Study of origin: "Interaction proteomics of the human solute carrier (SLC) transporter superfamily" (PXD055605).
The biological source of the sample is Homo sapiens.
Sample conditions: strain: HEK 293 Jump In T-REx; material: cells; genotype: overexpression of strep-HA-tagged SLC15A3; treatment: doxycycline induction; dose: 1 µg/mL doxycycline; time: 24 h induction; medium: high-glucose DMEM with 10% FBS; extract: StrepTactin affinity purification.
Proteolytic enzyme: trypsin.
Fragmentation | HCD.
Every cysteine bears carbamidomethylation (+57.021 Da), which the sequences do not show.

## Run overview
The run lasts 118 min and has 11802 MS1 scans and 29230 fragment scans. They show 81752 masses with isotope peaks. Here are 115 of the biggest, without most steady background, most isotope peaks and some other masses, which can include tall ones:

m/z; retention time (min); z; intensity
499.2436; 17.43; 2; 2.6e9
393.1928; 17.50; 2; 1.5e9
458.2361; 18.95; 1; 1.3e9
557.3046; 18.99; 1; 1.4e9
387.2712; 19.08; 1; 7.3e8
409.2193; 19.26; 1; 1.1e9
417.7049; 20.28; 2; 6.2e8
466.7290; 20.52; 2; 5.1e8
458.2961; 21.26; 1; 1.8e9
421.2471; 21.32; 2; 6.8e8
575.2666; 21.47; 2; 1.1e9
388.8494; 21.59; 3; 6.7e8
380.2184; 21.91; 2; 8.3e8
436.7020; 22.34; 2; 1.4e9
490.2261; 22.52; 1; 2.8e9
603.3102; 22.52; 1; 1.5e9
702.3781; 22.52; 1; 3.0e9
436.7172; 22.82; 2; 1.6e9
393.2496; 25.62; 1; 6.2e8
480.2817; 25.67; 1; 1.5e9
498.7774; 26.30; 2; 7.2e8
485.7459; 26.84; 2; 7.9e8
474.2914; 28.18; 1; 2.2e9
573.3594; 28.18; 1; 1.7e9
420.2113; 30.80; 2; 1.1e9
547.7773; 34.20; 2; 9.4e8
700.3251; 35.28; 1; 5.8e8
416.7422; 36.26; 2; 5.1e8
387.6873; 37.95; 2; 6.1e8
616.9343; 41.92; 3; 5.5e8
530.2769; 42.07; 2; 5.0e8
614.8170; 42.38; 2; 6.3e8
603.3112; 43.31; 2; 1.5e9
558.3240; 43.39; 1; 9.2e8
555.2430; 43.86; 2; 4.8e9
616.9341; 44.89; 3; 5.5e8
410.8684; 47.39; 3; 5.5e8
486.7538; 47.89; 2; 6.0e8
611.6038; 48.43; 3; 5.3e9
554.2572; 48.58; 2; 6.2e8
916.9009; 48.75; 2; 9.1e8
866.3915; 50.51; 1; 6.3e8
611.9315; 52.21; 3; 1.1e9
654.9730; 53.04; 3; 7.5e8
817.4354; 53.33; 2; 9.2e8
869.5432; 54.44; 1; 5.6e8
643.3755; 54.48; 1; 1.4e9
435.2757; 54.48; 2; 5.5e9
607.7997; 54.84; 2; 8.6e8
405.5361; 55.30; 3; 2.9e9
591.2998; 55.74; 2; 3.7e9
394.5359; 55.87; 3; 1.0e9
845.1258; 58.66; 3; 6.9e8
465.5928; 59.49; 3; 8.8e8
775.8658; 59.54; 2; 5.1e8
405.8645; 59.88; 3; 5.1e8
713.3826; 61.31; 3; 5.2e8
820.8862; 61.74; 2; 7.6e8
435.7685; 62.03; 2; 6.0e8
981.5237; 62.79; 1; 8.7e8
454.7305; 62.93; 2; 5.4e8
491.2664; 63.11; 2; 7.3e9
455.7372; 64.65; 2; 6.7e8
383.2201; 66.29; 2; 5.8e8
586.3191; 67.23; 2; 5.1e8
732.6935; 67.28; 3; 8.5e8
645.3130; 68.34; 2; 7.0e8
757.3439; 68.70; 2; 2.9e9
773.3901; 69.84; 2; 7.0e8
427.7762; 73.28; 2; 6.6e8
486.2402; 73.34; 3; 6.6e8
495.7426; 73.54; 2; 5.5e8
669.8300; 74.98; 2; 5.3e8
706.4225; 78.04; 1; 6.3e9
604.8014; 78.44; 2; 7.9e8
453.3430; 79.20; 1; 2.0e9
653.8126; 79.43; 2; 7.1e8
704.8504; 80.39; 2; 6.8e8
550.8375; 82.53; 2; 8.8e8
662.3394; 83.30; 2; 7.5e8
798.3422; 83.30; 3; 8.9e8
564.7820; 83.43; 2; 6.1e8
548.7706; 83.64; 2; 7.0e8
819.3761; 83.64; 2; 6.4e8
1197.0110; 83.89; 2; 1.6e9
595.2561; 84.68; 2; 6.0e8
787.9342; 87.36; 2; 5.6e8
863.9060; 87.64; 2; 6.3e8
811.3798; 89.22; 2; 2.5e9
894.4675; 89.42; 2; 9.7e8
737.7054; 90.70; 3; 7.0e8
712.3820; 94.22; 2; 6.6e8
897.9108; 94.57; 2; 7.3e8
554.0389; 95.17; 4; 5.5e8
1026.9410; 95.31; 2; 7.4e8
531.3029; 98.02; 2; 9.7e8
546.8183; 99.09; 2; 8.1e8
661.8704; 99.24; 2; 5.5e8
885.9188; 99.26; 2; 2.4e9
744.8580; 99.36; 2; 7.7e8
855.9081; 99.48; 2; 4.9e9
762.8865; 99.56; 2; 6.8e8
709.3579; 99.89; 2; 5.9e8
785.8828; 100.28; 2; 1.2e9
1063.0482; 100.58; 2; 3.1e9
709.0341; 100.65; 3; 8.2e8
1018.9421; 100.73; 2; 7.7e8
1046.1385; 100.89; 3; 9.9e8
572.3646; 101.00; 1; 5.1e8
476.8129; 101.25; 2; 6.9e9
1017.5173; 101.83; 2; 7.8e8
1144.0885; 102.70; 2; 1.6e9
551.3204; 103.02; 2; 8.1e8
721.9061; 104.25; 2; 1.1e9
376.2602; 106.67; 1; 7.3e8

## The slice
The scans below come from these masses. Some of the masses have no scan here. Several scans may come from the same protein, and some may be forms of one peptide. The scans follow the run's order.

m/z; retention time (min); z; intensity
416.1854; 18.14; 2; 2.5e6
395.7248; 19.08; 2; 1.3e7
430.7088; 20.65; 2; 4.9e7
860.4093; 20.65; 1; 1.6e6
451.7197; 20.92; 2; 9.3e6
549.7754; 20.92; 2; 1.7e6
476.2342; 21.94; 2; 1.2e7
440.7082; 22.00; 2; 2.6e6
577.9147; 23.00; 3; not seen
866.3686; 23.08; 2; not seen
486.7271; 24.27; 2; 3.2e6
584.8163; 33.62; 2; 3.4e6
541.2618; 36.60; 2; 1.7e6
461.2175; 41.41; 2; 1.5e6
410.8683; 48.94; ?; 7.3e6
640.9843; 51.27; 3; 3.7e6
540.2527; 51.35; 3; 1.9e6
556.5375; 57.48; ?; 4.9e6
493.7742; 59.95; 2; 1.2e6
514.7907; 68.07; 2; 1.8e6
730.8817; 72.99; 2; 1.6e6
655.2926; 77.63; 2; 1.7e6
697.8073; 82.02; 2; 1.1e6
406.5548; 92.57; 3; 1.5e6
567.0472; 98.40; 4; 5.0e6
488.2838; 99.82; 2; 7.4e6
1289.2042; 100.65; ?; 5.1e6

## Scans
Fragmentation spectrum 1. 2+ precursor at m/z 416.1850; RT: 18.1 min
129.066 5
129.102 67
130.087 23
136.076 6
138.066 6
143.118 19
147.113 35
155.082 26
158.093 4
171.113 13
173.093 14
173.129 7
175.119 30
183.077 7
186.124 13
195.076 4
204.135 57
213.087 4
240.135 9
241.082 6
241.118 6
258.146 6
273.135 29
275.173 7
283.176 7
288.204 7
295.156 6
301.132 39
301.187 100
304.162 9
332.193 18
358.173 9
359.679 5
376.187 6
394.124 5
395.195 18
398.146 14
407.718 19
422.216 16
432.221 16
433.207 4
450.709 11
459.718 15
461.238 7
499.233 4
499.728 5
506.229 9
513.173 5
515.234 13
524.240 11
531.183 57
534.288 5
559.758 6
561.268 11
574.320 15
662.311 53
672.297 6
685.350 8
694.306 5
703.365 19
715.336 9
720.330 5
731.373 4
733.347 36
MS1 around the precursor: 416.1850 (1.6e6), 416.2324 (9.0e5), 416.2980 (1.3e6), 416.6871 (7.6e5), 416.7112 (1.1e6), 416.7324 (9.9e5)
Peak identities: 129.102 = y1-H2O, 130.087 = y1-NH3, 136.076 = immonium Y, 147.113 = y1, 186.124 = y2-H2O, 204.135 = y2, 273.135 = a2, 283.176 = y3-H2O, 301.132 = b2, 301.187 = y3, 394.124 = internal-YDD, 398.146 = b3-H2O, 513.173 = b4-H2O, 531.183 = b4, 694.306 = y6
Peptide call: HYDDPGK (strong)
From: Forkhead box protein G1 (FOXG1, P55316)

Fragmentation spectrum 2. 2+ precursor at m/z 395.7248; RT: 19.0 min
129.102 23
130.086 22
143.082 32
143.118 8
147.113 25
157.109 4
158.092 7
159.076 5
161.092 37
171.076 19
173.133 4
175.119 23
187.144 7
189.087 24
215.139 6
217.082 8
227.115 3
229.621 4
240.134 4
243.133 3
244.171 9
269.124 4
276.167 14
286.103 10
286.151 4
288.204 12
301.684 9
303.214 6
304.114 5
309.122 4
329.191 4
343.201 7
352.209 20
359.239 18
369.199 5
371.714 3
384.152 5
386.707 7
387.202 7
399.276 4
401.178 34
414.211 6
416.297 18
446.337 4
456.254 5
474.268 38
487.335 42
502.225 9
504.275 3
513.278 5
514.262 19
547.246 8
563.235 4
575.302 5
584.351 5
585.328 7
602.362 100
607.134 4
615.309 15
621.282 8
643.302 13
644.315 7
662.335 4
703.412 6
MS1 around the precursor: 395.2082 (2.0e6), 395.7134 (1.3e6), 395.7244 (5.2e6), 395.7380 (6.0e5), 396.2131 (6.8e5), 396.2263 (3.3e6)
Peak identities: 129.102 = y1-H2O, 130.086 = y1-NH3, 147.113 = y1, 161.092 = a2, 171.076 = b2-H2O, 189.087 = b2, 217.082 = internal-TD, 244.171 = y4 2+, 286.103 = b3-H2O, 301.684 = y5 2+, 303.214 = y2, 304.114 = b3, 343.201 = y6-H2O 2+, 352.209 = y6 2+, 399.276 = y3-NH3, 416.297 = y3, 456.254 = internal-DALR, 487.335 = y4, 584.351 = y5-H2O, 585.328 = y5-NH3, 602.362 = y5, 703.412 = y6
Peptide call: STDALRK (very strong)
From: Plasma membrane calcium-transporting ATPase 1 (ATP2B1, P20020)

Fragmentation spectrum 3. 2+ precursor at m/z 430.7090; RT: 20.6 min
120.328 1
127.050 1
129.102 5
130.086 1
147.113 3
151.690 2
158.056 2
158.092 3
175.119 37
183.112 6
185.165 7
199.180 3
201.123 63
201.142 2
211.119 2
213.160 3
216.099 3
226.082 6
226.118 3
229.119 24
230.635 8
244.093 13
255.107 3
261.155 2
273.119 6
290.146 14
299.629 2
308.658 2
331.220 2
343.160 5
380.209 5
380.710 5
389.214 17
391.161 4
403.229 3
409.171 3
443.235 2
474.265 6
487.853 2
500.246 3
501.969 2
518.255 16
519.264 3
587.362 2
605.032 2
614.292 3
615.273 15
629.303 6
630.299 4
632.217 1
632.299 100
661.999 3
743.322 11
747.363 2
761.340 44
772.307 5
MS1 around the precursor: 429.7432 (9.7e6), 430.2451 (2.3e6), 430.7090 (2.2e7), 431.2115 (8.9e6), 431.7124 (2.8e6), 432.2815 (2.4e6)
Peak identities: 158.092 = y1-NH3, 175.119 = y1, 201.123 = a2, 216.099 = internal-EN-CO, 226.082 = internal-EN-H2O, 229.119 = b2, 244.093 = internal-EN, 273.119 = y2-NH3, 290.146 = y2, 343.160 = b3, 389.214 = y3, 500.246 = y4-H2O, 518.255 = y4, 614.292 = y5-H2O, 615.273 = y5-NH3, 632.299 = y5, 743.322 = y6-H2O, 761.340 = y6
Peptide call: VENEVDR (very strong)
From: Tetraspanin-3 (TSPAN3, O60637)

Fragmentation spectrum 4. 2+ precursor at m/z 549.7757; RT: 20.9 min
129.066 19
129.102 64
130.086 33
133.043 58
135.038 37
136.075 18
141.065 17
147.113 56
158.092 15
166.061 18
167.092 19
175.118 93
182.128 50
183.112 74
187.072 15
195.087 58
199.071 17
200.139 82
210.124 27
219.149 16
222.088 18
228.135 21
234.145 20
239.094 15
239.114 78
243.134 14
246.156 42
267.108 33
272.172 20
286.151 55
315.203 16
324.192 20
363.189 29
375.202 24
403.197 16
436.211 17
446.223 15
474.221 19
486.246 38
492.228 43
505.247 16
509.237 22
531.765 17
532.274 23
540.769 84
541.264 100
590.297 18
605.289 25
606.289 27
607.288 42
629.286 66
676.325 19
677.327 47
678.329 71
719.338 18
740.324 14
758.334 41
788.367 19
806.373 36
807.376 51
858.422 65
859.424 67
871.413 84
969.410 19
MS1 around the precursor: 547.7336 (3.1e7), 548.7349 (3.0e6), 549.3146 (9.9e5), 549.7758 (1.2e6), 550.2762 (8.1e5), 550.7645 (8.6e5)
Peak identities: 129.102 = y1-H2O, 130.086 = y1-NH3, 147.113 = y1, 200.139 = a2, 210.124 = b2-H2O, 228.135 = b2, 324.192 = b3-NH3, 363.189 = y3, 403.197 = b7-H2O 2+, 436.211 = y7 2+, 474.221 = y4-H2O, 492.228 = y4, 509.237 = internal-LEHE, 540.769 = precursor-H2O 2+, 541.264 = precursor-NH3 2+, 590.297 = b5-NH3, 629.286 = y5, 719.338 = b6-NH3, 740.324 = y6-H2O, 758.334 = y6, 806.373 = b7-NH3, 871.413 = y7
Peptide call: QVLEHESEK (very strong)
From: Ubiquitin carboxyl-terminal hydrolase 27 (USP27X, A6NNY8)

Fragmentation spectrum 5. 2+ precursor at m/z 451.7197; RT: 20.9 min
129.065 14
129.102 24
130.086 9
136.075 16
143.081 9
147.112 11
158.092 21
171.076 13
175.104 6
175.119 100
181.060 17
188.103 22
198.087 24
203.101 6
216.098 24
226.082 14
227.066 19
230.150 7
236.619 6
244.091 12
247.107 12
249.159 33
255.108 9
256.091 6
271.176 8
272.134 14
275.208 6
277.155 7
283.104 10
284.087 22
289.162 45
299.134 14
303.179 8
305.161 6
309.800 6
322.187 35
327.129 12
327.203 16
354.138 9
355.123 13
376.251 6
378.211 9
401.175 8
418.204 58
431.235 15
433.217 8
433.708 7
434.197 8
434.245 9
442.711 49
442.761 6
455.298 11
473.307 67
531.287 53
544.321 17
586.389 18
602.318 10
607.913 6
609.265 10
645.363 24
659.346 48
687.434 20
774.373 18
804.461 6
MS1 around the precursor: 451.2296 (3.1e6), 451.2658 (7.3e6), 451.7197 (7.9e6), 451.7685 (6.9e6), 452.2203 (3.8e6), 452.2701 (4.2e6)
Peak identities: 129.065 = internal-GA, 158.092 = y1-NH3, 175.119 = y1, 216.098 = a2, 226.082 = b2-H2O, 227.066 = b2-NH3, 244.091 = b2, 272.134 = y2-NH3, 283.104 = b3-H2O, 284.087 = b3-NH3, 289.162 = y2, 354.138 = b4-H2O, 355.123 = b4-NH3, 401.175 = y3-NH3, 418.204 = y3, 442.711 = precursor-H2O 2+, 531.287 = y4, 659.346 = y6, 774.373 = y7
Peptide call: QDGAIENR (very strong)
From: Plasma membrane calcium-transporting ATPase 1 (ATP2B1, P20020)

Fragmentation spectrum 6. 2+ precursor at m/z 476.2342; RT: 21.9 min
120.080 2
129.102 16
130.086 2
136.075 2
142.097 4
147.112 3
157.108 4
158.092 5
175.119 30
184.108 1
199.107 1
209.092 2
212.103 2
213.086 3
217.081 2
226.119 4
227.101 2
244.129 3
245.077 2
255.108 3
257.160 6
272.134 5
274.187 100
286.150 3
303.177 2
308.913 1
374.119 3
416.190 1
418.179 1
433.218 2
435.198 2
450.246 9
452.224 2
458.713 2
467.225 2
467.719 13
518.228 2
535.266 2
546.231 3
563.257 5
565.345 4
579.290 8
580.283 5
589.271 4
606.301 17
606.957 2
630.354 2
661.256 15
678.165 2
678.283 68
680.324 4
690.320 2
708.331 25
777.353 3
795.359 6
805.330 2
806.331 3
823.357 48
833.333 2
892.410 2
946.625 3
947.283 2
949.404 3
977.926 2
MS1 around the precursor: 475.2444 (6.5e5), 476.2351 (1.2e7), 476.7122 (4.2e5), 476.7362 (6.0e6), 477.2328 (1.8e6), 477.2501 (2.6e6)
Peak identities: 136.075 = immonium Y, 157.108 = y1-H2O, 158.092 = y1-NH3, 175.119 = y1, 255.108 = b2-NH3, 257.160 = y2-NH3, 272.134 = b2, 274.187 = y2, 435.198 = b3, 467.225 = precursor-H2O 2+, 467.719 = precursor-NH3 2+, 535.266 = a4, 546.231 = b4-NH3, 563.257 = b4, 661.256 = b5-NH3, 678.283 = b5, 777.353 = b6, 795.359 = y6
Peptide call: RDYQDVR (very strong)
From: Plasma membrane calcium-transporting ATPase 1 (ATP2B1, P20020)

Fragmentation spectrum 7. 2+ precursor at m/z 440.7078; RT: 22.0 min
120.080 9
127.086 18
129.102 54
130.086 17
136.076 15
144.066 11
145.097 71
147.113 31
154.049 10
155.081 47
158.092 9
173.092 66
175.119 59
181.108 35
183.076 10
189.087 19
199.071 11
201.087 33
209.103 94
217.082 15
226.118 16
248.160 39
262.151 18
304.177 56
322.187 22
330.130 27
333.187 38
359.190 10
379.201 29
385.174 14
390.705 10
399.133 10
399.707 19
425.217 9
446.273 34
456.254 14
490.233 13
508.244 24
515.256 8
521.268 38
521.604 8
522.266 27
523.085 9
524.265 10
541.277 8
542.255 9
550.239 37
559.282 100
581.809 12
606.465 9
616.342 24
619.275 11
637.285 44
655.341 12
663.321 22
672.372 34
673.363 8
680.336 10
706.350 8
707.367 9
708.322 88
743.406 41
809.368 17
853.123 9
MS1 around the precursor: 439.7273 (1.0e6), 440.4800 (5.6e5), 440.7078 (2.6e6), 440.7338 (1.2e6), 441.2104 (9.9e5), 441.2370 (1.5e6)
Peak identities: 129.102 = y1-H2O, 130.086 = y1-NH3, 145.097 = a2, 147.113 = y1, 155.081 = b2-H2O, 173.092 = b2, 226.118 = b3-H2O, 248.160 = y2, 330.130 = internal-AEE, 379.201 = y3, 490.233 = y4-H2O, 508.244 = y4, 619.275 = y5-H2O, 637.285 = y5, 708.322 = y6, 809.368 = y7
Peptide call: ATAEEMTK (very strong)
From: Histone deacetylase 2 (HDAC2, Q92769)

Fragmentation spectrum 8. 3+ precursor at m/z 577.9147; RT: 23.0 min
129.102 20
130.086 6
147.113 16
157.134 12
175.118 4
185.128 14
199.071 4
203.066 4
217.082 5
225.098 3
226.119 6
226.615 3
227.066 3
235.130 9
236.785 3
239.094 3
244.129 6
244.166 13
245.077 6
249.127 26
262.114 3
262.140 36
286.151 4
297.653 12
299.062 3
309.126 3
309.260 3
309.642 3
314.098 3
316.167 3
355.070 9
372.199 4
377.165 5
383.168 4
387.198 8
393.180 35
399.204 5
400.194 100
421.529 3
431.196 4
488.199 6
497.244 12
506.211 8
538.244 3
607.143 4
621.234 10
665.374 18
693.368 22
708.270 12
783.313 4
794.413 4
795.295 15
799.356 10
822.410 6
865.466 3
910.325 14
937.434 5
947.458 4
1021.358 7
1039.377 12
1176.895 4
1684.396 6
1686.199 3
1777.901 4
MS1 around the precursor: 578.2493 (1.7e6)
Peak identities: 129.102 = y1-H2O, 130.086 = y1-NH3, 147.113 = y1, 203.066 = internal-DS, 217.082 = internal-ED-CO, 227.066 = internal-ED-H2O, 244.129 = y2-H2O, 245.077 = internal-ED, 249.127 = b4 2+, 262.140 = y2, 286.151 = b2, 297.653 = b5 2+, 372.199 = a3, 377.165 = y3, 383.168 = b3-NH3, 400.194 = b3, 488.199 = y4-H2O, 497.244 = b4, 506.211 = y4, 621.234 = y5, 665.374 = a6, 693.368 = b6, 708.270 = y6, 794.413 = a7, 795.295 = y7, 822.410 = b7, 910.325 = y8, 937.434 = b8, 1021.358 = y9-H2O, 1039.377 = y9
Peptide call: RENPPVEDSSDEDDK (very strong)
From: Dolichyl-diphosphooligosaccharide--protein glycosyltransferase subunit STT3B (STT3B, Q8TCJ2)

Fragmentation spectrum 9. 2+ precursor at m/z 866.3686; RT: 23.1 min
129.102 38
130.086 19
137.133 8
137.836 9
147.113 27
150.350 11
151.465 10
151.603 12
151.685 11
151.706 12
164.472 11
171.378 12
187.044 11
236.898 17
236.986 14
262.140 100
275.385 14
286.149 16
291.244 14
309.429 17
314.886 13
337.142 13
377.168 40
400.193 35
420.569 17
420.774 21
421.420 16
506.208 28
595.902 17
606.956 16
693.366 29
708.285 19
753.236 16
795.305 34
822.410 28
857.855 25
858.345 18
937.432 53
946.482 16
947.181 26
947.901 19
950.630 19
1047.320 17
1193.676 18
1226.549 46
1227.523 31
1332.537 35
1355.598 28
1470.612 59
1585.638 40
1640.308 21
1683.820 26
The same neutral mass as scan 8, in a different charge state and at about the same time. The peaks in common include that scan's b6, b7, b8, y1, y2, y3, y4 and y7.
Peak identities: 129.102 = y1-H2O, 130.086 = y1-NH3, 147.113 = y1, 262.140 = y2, 286.149 = b2, 377.168 = y3, 400.193 = b3, 506.208 = y4, 693.366 = b6, 795.305 = y7, 822.410 = b7, 857.855 = precursor-NH3 2+, 937.432 = b8, 1226.549 = b11, 1332.537 = y12, 1355.598 = b12, 1470.612 = b13, 1585.638 = b14
Peptide call: RENPPVEDSSDEDDK (very strong)
From: Dolichyl-diphosphooligosaccharide--protein glycosyltransferase subunit STT3B (STT3B, Q8TCJ2)

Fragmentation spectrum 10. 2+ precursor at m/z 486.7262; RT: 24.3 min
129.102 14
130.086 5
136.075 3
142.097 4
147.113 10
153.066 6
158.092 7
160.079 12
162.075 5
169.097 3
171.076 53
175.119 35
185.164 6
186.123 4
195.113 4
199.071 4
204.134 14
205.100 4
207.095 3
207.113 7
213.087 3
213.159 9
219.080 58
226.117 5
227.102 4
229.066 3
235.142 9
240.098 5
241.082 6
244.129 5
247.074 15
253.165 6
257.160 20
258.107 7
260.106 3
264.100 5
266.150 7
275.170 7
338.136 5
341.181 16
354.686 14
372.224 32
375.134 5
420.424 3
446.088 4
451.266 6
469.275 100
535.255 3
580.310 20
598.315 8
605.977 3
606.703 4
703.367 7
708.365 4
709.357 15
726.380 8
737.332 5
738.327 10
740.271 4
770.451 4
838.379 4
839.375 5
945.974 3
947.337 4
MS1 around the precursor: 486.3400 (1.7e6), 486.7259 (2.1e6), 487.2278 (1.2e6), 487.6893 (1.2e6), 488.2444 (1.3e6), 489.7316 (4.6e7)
Peak identities: 129.102 = y1-H2O, 130.086 = y1-NH3, 147.113 = y1, 169.097 = internal-PA, 186.123 = y2-H2O, 195.113 = internal-PP, 204.134 = y2, 219.080 = a2, 226.117 = internal-PAG, 227.102 = internal-EP, 229.066 = b2-H2O, 235.142 = y5 2+, 240.098 = internal-QE-H2O, 247.074 = b2, 257.160 = y3-H2O, 258.107 = internal-QE, 260.106 = internal-MQ, 266.150 = internal-PPA, 275.170 = y3, 354.686 = y7-H2O 2+, 372.224 = y4, 375.134 = b3, 469.275 = y5, 580.310 = y6-H2O, 598.315 = y6, 708.365 = y7-H2O, 709.357 = y7-NH3, 726.380 = y7
Peptide call: DMQEPPAGK (very strong)
From: Very long chain fatty acid elongase 2 (ELOVL2, Q9NXB9)

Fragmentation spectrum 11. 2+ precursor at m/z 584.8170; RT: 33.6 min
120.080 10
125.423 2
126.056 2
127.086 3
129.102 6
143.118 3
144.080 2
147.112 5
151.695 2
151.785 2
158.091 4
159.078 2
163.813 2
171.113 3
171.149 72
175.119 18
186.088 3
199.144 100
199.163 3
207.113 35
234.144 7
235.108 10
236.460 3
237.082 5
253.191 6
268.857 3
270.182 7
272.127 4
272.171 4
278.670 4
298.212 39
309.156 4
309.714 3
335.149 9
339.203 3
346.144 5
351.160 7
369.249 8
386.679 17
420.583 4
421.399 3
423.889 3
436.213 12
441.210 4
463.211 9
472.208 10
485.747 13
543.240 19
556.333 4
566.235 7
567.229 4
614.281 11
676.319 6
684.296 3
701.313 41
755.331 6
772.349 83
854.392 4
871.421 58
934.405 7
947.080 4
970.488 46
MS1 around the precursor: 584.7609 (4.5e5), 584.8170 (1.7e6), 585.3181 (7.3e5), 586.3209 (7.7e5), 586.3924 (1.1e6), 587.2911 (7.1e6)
Peak identities: 143.118 = internal-VA-CO, 158.091 = y1-NH3, 159.078 = internal-AS, 171.113 = internal-VA, 171.149 = a2, 175.119 = y1, 199.144 = b2, 270.182 = internal-VVA, 298.212 = b3, 335.149 = y2, 351.160 = y6 2+, 369.249 = internal-VVVA, 386.679 = y7 2+, 436.213 = y8 2+, 472.208 = y3, 485.747 = y9 2+, 543.240 = y4, 614.281 = y5, 701.313 = y6, 772.349 = y7, 854.392 = y8-NH3, 871.421 = y8, 970.488 = y9
Peptide call: VVVVASAAHCR (very strong)
From: Dehydrogenase/reductase SDR family member 13 (DHRS13, Q6UX07)

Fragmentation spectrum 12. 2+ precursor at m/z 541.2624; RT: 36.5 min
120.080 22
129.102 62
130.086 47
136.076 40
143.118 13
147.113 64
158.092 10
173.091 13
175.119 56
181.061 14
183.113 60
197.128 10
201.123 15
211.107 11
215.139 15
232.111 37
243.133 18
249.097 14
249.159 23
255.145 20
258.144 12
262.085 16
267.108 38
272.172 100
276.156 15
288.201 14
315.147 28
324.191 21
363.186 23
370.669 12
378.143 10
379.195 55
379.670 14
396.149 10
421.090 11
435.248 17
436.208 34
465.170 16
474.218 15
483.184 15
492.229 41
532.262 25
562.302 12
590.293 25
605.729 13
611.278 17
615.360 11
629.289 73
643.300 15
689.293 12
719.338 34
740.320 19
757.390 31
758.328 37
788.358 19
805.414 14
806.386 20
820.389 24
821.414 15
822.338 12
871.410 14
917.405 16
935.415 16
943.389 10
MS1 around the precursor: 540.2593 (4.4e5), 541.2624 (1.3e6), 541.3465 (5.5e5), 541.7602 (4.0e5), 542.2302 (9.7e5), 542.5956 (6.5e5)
Against scan 4, this peptide measures about 17.03 Da lighter. Recurring here: scan 4's y1, y3, y4, y5, y6, y7 and y7 2+. Shifted by that mass: scan 4's b2 to 211.107.
Peak identities: 129.102 = y1-H2O, 130.086 = y1-NH3, 147.113 = y1, 183.113 = a2, 211.107 = b2, 215.139 = internal-LE-CO, 243.133 = internal-LE, 249.097 = internal-EH-H2O, 258.144 = y2-H2O, 267.108 = internal-EH, 276.156 = y2, 315.147 = y5 2+, 324.191 = b3, 363.186 = y3, 370.669 = y6-H2O 2+, 378.143 = internal-EHE-H2O, 379.670 = y6 2+, 396.149 = internal-EHE, 436.208 = y7 2+, 474.218 = y4-H2O, 483.184 = internal-EHES, 492.229 = y4, 532.262 = precursor-H2O 2+, 562.302 = a5, 590.293 = b5, 611.278 = y5-H2O, 629.289 = y5, 719.338 = b6, 740.320 = y6-H2O, 758.328 = y6, 788.358 = b7-H2O, 871.410 = y7, 917.405 = b8-H2O, 935.415 = b8
Peptide call: [-17.0265]-QVLEHESEK (very strong)
From: Ubiquitin carboxyl-terminal hydrolase 27 (USP27X, A6NNY8)

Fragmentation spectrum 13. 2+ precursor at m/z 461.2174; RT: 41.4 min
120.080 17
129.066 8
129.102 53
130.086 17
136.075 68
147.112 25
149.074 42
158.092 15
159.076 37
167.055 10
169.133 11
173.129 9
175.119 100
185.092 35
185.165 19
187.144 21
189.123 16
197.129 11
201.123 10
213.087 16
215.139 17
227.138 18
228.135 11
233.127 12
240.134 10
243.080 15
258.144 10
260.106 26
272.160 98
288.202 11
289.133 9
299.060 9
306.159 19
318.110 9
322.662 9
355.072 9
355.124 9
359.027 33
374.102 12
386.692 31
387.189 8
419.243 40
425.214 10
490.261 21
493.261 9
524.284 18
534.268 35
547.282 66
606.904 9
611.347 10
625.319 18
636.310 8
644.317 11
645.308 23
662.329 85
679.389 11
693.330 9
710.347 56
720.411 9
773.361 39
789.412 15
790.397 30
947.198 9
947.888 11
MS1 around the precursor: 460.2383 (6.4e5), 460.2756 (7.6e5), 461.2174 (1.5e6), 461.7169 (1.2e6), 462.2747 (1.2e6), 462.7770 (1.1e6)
Peak identities: 158.092 = y1-NH3, 175.119 = y1, 243.080 = b2-NH3, 260.106 = b2, 289.133 = y2-NH3, 306.159 = y2, 322.662 = y5-H2O 2+, 386.692 = y6-H2O 2+, 387.189 = y6-NH3 2+, 419.243 = y3, 534.268 = y4, 644.317 = y5-H2O, 645.308 = y5-NH3, 662.329 = y5, 773.361 = y6-NH3
Peptide call: MQQDLMR (very strong)
From: Collectin-12 (COLEC12, Q5KU26)

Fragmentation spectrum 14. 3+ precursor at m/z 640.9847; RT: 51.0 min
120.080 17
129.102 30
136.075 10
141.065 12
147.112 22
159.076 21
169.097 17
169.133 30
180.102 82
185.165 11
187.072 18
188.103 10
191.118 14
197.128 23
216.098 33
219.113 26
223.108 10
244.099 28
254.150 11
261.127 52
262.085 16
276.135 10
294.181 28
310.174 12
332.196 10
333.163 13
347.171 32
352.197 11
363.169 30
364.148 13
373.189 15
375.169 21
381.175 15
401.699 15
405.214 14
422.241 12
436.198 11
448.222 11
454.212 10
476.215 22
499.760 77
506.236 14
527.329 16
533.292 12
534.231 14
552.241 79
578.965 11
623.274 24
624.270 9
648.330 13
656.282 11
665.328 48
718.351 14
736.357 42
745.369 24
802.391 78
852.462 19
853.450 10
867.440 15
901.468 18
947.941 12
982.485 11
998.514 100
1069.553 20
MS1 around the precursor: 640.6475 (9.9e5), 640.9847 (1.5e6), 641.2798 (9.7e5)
Peak identities: 129.102 = y1-H2O, 147.112 = y1, 159.076 = a2, 187.072 = b2, 254.150 = internal-PVG, 373.189 = y6 2+, 401.699 = y7 2+, 499.760 = y9 2+, 533.292 = y4, 534.231 = b7-H2O, 552.241 = b7, 745.369 = y6, 802.391 = y7, 867.440 = y18 2+, 901.468 = y8, 998.514 = y9, 1069.553 = y10
Peptide call: GEPGGGPGELAPVGPDEKEK via the M+1 peak (very strong)
From: Forkhead box protein G1 (FOXG1, P55316)

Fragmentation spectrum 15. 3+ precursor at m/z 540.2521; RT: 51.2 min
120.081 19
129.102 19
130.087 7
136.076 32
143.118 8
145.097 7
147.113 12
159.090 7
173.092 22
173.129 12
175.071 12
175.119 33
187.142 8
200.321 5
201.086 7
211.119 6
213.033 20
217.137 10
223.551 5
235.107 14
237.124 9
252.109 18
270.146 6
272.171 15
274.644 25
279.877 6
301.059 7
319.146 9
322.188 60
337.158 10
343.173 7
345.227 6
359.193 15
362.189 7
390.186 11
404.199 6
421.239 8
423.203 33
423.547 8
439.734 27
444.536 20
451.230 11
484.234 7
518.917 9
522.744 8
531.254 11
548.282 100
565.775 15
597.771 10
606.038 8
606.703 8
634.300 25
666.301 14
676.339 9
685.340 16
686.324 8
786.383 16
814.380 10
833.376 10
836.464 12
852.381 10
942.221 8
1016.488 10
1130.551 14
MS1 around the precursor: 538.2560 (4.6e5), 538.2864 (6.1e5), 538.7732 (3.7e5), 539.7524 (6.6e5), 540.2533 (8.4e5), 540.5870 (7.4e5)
Peak identities: 120.081 = immonium F, 175.071 = b2, 175.119 = y1, 270.146 = b3-H2O, 274.644 = y4 2+, 322.188 = y2, 343.173 = y5 2+, 444.536 = y10 3+, 451.230 = y3, 518.917 = precursor-CH4SO 3+, 531.254 = y4-NH3, 548.282 = y4, 565.775 = y9-CH4SO 2+, 597.771 = y9 2+, 634.300 = y10-CH4SO 2+, 666.301 = y10 2+, 685.340 = y5, 686.324 = b6, 786.383 = y6, 1016.488 = y8-CH4SO
Peptide call: SSIHNFM[+15.9949]THPEFR (very strong)
From: Plasma membrane calcium-transporting ATPase 1 (ATP2B1, P20020)

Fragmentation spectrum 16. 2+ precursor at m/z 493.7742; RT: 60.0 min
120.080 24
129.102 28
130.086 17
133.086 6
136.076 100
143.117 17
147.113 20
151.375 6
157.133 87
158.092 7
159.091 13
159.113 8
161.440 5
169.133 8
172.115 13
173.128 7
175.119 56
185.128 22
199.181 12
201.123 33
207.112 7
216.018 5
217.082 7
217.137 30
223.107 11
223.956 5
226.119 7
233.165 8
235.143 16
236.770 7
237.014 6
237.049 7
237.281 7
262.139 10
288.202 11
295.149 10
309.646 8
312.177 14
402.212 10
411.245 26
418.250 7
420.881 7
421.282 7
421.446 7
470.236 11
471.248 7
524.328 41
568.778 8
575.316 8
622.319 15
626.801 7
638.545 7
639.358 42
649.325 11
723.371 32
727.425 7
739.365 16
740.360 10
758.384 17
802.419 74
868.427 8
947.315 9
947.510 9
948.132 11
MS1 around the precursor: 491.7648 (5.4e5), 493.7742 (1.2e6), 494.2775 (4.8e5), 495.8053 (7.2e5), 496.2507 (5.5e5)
Peak identities: 136.076 = immonium Y, 157.133 = a2, 158.092 = y1-NH3, 175.119 = y1, 185.128 = b2, 295.149 = y2-NH3, 312.177 = y2, 411.245 = y3, 524.328 = y4, 639.358 = y5, 802.419 = y6
Peptide call: AIYDIVHR (very strong)
From: Dermatan-sulfate epimerase (DSE, Q9UL01)

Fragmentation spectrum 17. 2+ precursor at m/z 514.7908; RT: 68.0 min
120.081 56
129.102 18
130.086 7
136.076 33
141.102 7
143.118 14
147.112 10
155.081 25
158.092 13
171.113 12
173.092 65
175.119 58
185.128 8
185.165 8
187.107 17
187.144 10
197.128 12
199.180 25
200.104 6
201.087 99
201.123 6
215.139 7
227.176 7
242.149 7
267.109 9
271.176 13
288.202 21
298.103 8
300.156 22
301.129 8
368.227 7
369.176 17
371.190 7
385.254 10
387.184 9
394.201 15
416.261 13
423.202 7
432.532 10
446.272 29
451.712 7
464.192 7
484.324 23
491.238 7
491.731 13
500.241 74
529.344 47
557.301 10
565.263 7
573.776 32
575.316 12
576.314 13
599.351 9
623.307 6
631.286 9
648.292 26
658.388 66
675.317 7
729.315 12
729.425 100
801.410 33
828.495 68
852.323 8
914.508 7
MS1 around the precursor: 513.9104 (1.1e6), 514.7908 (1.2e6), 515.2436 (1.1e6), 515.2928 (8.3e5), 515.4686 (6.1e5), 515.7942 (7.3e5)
Peak identities: 143.118 = internal-VA-CO, 158.092 = y1-NH3, 171.113 = internal-VA, 173.092 = a2, 175.119 = y1, 201.087 = b2, 242.149 = internal-LQ, 271.176 = y2-NH3, 288.202 = y2, 300.156 = b3, 371.190 = b4, 416.261 = y3, 529.344 = y4, 658.388 = y5, 729.425 = y6, 828.495 = y7
Peptide call: AEVAELQLR (very strong)
From: Dermatan-sulfate epimerase (DSE, Q9UL01)

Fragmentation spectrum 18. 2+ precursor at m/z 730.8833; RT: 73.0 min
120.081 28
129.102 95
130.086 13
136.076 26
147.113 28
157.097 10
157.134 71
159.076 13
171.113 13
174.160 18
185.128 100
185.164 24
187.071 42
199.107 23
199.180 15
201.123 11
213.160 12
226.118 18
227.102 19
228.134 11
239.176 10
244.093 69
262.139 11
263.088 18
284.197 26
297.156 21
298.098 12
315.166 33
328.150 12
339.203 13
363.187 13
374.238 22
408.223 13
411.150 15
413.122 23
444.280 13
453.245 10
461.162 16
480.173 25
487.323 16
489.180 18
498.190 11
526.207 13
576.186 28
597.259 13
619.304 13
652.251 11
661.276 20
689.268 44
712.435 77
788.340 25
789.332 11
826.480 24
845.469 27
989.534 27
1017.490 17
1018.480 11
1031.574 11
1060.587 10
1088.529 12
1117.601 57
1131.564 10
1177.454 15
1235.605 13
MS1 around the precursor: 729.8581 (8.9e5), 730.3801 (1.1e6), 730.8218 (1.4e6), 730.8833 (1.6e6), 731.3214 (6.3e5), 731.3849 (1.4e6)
Peak identities: 129.102 = y1-H2O, 130.086 = y1-NH3, 136.076 = immonium Y, 147.113 = y1, 159.076 = a2, 187.071 = b2, 228.134 = internal-VGA, 244.093 = b3, 339.203 = internal-PQL, 374.238 = y3, 453.245 = internal-NPQL, 487.323 = y4, 712.435 = y6, 826.480 = y7, 989.534 = y8, 1060.587 = y9, 1117.601 = y10
Peptide call: GEGVGAYNPQLNLK via the M+1 peak (very strong)
From: Dermatan-sulfate epimerase (DSE, Q9UL01)

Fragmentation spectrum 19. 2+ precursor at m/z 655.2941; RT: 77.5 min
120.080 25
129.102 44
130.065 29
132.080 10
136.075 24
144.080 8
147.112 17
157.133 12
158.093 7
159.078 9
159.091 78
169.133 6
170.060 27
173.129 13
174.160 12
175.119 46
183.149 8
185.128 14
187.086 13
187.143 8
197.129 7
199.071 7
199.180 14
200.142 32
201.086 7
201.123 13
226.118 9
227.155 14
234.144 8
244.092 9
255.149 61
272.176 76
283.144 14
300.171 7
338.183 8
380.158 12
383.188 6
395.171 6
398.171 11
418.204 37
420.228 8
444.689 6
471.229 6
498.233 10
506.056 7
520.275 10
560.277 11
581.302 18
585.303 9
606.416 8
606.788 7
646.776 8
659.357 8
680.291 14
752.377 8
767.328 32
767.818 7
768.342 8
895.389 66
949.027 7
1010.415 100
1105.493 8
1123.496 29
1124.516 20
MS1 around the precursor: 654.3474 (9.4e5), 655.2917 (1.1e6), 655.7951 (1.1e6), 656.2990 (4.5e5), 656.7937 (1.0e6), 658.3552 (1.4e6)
Peak identities: 120.080 = immonium F, 158.093 = y1-NH3, 159.078 = internal-AS, 159.091 = immonium W, 175.119 = y1, 244.092 = internal-NE, 272.176 = a2, 300.171 = b2, 418.204 = y3, 646.776 = precursor-NH3 2+, 680.291 = y5, 767.328 = y6, 895.389 = y8, 1010.415 = y9, 1105.493 = y10-H2O, 1123.496 = y10
Peptide call: WLDGASFDNER (very strong)
From: E3 ubiquitin-protein ligase UBR5 (UBR5, O95071)

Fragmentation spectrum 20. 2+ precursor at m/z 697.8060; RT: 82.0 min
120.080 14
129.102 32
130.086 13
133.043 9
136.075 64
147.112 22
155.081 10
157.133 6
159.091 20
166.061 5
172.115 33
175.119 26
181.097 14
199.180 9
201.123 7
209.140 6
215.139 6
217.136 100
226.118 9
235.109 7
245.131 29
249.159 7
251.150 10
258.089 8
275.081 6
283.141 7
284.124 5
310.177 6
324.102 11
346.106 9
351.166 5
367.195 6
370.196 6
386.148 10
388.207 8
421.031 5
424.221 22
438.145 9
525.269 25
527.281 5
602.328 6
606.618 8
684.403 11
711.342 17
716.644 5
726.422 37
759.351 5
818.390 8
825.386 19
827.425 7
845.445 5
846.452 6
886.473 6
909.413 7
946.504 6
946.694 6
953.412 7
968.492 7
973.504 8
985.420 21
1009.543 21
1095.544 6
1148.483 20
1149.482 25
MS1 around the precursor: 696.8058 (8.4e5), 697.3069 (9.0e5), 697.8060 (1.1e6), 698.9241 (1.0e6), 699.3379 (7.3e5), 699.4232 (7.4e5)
Peak identities: 129.102 = y1-H2O, 130.086 = y1-NH3, 133.043 = immonium C(cam), 136.075 = immonium Y, 147.112 = y1, 159.091 = immonium W, 217.136 = a2, 245.131 = b2, 275.081 = internal-CN, 310.177 = y2, 324.102 = internal-YC, 367.195 = y3, 424.221 = y4, 438.145 = internal-YCN, 525.269 = y5, 711.342 = y6, 825.386 = y7, 985.420 = y8, 1148.483 = y9, 1149.482 = y9 iso1
Peptide call: MLYCNWTGGYK via the M+2 peak (strong)
From: TM2 domain-containing protein 3 (TM2D3, Q9BRN9)

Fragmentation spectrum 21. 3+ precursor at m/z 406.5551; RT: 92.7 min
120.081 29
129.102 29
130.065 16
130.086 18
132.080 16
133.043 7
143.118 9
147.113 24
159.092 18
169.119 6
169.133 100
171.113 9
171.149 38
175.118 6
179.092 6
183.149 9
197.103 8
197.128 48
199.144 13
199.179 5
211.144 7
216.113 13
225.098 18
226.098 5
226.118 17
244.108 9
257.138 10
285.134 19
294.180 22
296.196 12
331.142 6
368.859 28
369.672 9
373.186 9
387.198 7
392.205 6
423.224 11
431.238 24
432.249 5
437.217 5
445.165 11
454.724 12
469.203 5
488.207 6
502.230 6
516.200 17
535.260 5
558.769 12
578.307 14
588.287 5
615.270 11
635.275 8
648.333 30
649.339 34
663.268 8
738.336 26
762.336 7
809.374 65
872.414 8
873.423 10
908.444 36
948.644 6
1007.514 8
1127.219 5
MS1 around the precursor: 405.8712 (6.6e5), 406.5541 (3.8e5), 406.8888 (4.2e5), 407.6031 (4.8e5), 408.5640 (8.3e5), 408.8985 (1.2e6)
Peak identities: 120.081 = immonium F, 129.102 = y1-H2O, 130.086 = y1-NH3, 133.043 = immonium C(cam), 147.113 = y1, 183.149 = a2, 211.144 = b2, 294.180 = y2, 296.196 = internal-PVV, 331.142 = internal-VAC, 368.859 = y9 3+, 369.672 = y5 2+, 431.238 = y3, 445.165 = internal-CFH, 454.724 = y7 2+, 516.200 = internal-ACFH, 578.307 = y4, 738.336 = y5, 809.374 = y6, 908.444 = y7, 1007.514 = y8
Peptide call: LPVVACFHFK (very strong)
From: Ubiquitin carboxyl-terminal hydrolase 27 (USP27X, A6NNY8)

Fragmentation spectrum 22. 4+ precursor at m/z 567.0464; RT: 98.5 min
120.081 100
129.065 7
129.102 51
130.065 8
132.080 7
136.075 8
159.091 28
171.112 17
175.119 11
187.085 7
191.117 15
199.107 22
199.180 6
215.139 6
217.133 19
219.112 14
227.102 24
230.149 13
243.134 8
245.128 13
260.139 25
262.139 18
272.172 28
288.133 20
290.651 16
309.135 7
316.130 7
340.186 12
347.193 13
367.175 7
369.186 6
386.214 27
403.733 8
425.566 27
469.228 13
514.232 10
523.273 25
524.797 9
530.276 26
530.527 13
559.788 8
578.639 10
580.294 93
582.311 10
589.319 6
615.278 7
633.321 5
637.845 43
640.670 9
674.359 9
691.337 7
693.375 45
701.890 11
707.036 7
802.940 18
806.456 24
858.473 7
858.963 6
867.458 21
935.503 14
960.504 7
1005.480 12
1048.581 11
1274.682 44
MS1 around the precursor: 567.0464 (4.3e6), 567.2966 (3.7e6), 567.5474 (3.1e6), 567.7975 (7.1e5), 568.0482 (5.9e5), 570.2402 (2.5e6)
Peak identities: 120.081 = immonium F, 159.091 = immonium W, 171.112 = internal-LG, 175.119 = y1, 199.107 = internal-PT, 215.139 = internal-EL-CO, 217.133 = a2, 227.102 = internal-PE, 230.149 = internal-TK, 243.134 = internal-EL, 245.128 = b2, 260.139 = internal-TW-CO, 262.139 = y4 2+, 272.172 = y2, 288.133 = internal-TW, 290.651 = y5 2+, 316.130 = internal-WE, 340.186 = internal-PEL, 347.193 = y6 2+, 369.186 = y3-NH3, 386.214 = y3, 403.733 = y7 2+, 425.566 = y11 3+, 469.228 = internal-PELE, 514.232 = internal-PTWE, 523.273 = y4, 524.797 = y9 2+, 530.276 = y18 4+, 530.527 = y18 4+ iso1, 578.639 = y15 3+, 580.294 = y5, 582.311 = internal-PELEL, 589.319 = y10 2+, 615.278 = internal-PTWET, 637.845 = y11 2+, 640.670 = y16 3+, 693.375 = y6, 701.890 = y12 2+, 802.940 = y14 2+, 806.456 = y7, 867.458 = y15 2+, 935.503 = y8, 960.504 = y16 2+, 1048.581 = y9, 1274.682 = y11
Peptide call: FPTWETTKPELELLGHNPR (very strong)
From: Ubiquitin carboxyl-terminal hydrolase 27 (USP27X, A6NNY8)

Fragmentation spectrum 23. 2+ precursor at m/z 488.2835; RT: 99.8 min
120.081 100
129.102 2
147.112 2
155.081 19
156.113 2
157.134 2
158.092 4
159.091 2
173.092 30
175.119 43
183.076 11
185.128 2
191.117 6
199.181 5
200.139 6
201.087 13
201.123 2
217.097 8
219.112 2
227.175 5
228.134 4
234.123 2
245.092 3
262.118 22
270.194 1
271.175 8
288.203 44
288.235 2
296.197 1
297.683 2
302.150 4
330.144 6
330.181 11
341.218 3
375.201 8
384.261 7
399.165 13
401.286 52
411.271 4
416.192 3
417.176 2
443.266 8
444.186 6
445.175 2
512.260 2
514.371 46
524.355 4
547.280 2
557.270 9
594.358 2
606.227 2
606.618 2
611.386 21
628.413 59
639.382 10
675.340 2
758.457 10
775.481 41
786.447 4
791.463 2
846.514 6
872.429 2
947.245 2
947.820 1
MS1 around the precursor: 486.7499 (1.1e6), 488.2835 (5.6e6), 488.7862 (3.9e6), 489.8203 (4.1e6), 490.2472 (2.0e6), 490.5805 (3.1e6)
Peak identities: 120.081 = immonium F, 158.092 = y1-NH3, 173.092 = a2, 175.119 = y1, 183.076 = b2-H2O, 191.117 = internal-AF-CO, 199.181 = internal-LL-CO, 200.139 = internal-NL-CO, 201.087 = b2, 219.112 = internal-AF, 227.175 = internal-LL, 228.134 = internal-NL, 234.123 = internal-FN-CO, 262.118 = internal-FN, 270.194 = y2-H2O, 271.175 = y2-NH3, 288.203 = y2, 330.144 = b3-H2O, 341.218 = internal-NLL, 375.201 = internal-FNL, 384.261 = y3-NH3, 401.286 = y3, 444.186 = b4-H2O, 445.175 = b4-NH3, 514.371 = y4, 557.270 = b5-H2O, 611.386 = y5-NH3, 628.413 = y5, 758.457 = y6-NH3, 775.481 = y6, 846.514 = y7
Peptide call: EAFNLLLR (very strong)
From: Dehydrogenase/reductase SDR family member 13 (DHRS13, Q6UX07)

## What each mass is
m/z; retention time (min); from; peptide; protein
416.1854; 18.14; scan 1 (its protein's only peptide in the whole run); HYDDPGK; FOXG1 (rests on one peptide)
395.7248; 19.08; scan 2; STDALRK; ATP2B1
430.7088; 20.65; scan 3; VENEVDR; TSPAN3
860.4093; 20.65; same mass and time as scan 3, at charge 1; VENEVDR; TSPAN3
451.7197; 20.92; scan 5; QDGAIENR; ATP2B1
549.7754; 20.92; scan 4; QVLEHESEK; USP27X
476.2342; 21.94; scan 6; RDYQDVR; ATP2B1
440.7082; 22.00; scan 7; ATAEEMTK; HDAC2
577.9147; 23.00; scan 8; RENPPVEDSSDEDDK; STT3B
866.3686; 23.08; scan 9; RENPPVEDSSDEDDK; STT3B
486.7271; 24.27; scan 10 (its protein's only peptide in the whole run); DMQEPPAGK; ELOVL2 (rests on one peptide)
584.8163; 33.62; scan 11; VVVVASAAHCR; DHRS13
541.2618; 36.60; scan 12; [-17.0265]-QVLEHESEK; USP27X
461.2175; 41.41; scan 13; MQQDLMR; COLEC12
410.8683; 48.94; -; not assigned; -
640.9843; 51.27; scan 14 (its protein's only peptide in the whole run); GEPGGGPGELAPVGPDEKEK via the M+1 peak; FOXG1 (rests on one peptide)
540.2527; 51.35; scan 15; SSIHNFM[+15.9949]THPEFR; ATP2B1
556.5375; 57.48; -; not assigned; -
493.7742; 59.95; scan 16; AIYDIVHR; DSE
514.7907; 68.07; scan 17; AEVAELQLR; DSE
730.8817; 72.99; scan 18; GEGVGAYNPQLNLK via the M+1 peak; DSE
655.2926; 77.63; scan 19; WLDGASFDNER; UBR5
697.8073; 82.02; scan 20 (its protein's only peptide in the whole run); MLYCNWTGGYK via the M+2 peak; TM2D3 (rests on one peptide)
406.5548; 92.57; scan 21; LPVVACFHFK; USP27X
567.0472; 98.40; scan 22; FPTWETTKPELELLGHNPR; USP27X
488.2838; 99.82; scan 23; EAFNLLLR; DHRS13
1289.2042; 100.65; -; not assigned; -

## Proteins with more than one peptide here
- Scans 1 and 14: 2 peptides of Forkhead box protein G1 (FOXG1, P55316). These scans cover residues 128-147 and 245-251 of its 489 residues.
- Scans 2, 5, 6 and 15: 4 peptides of Plasma membrane calcium-transporting ATPase 1 (ATP2B1, P20020). These scans cover residues 42-48, 313-320, 558-564 and 1139-1151 of its 1220 residues.
- Scans 4, 12, 21 and 22: 3 peptides of Ubiquitin carboxyl-terminal hydrolase 27 (USP27X, A6NNY8). These scans cover residues 47-65, 302-311 and 421-429 of its 438 residues.
- Scans 11 and 23: 2 peptides of Dehydrogenase/reductase SDR family member 13 (DHRS13, Q6UX07). These scans cover residues 133-140 and 165-175 of its 377 residues.
- Scans 16, 17 and 18: 3 peptides of Dermatan-sulfate epimerase (DSE, Q9UL01). These scans cover residues 51-59, 426-433 and 539-552 of its 958 residues.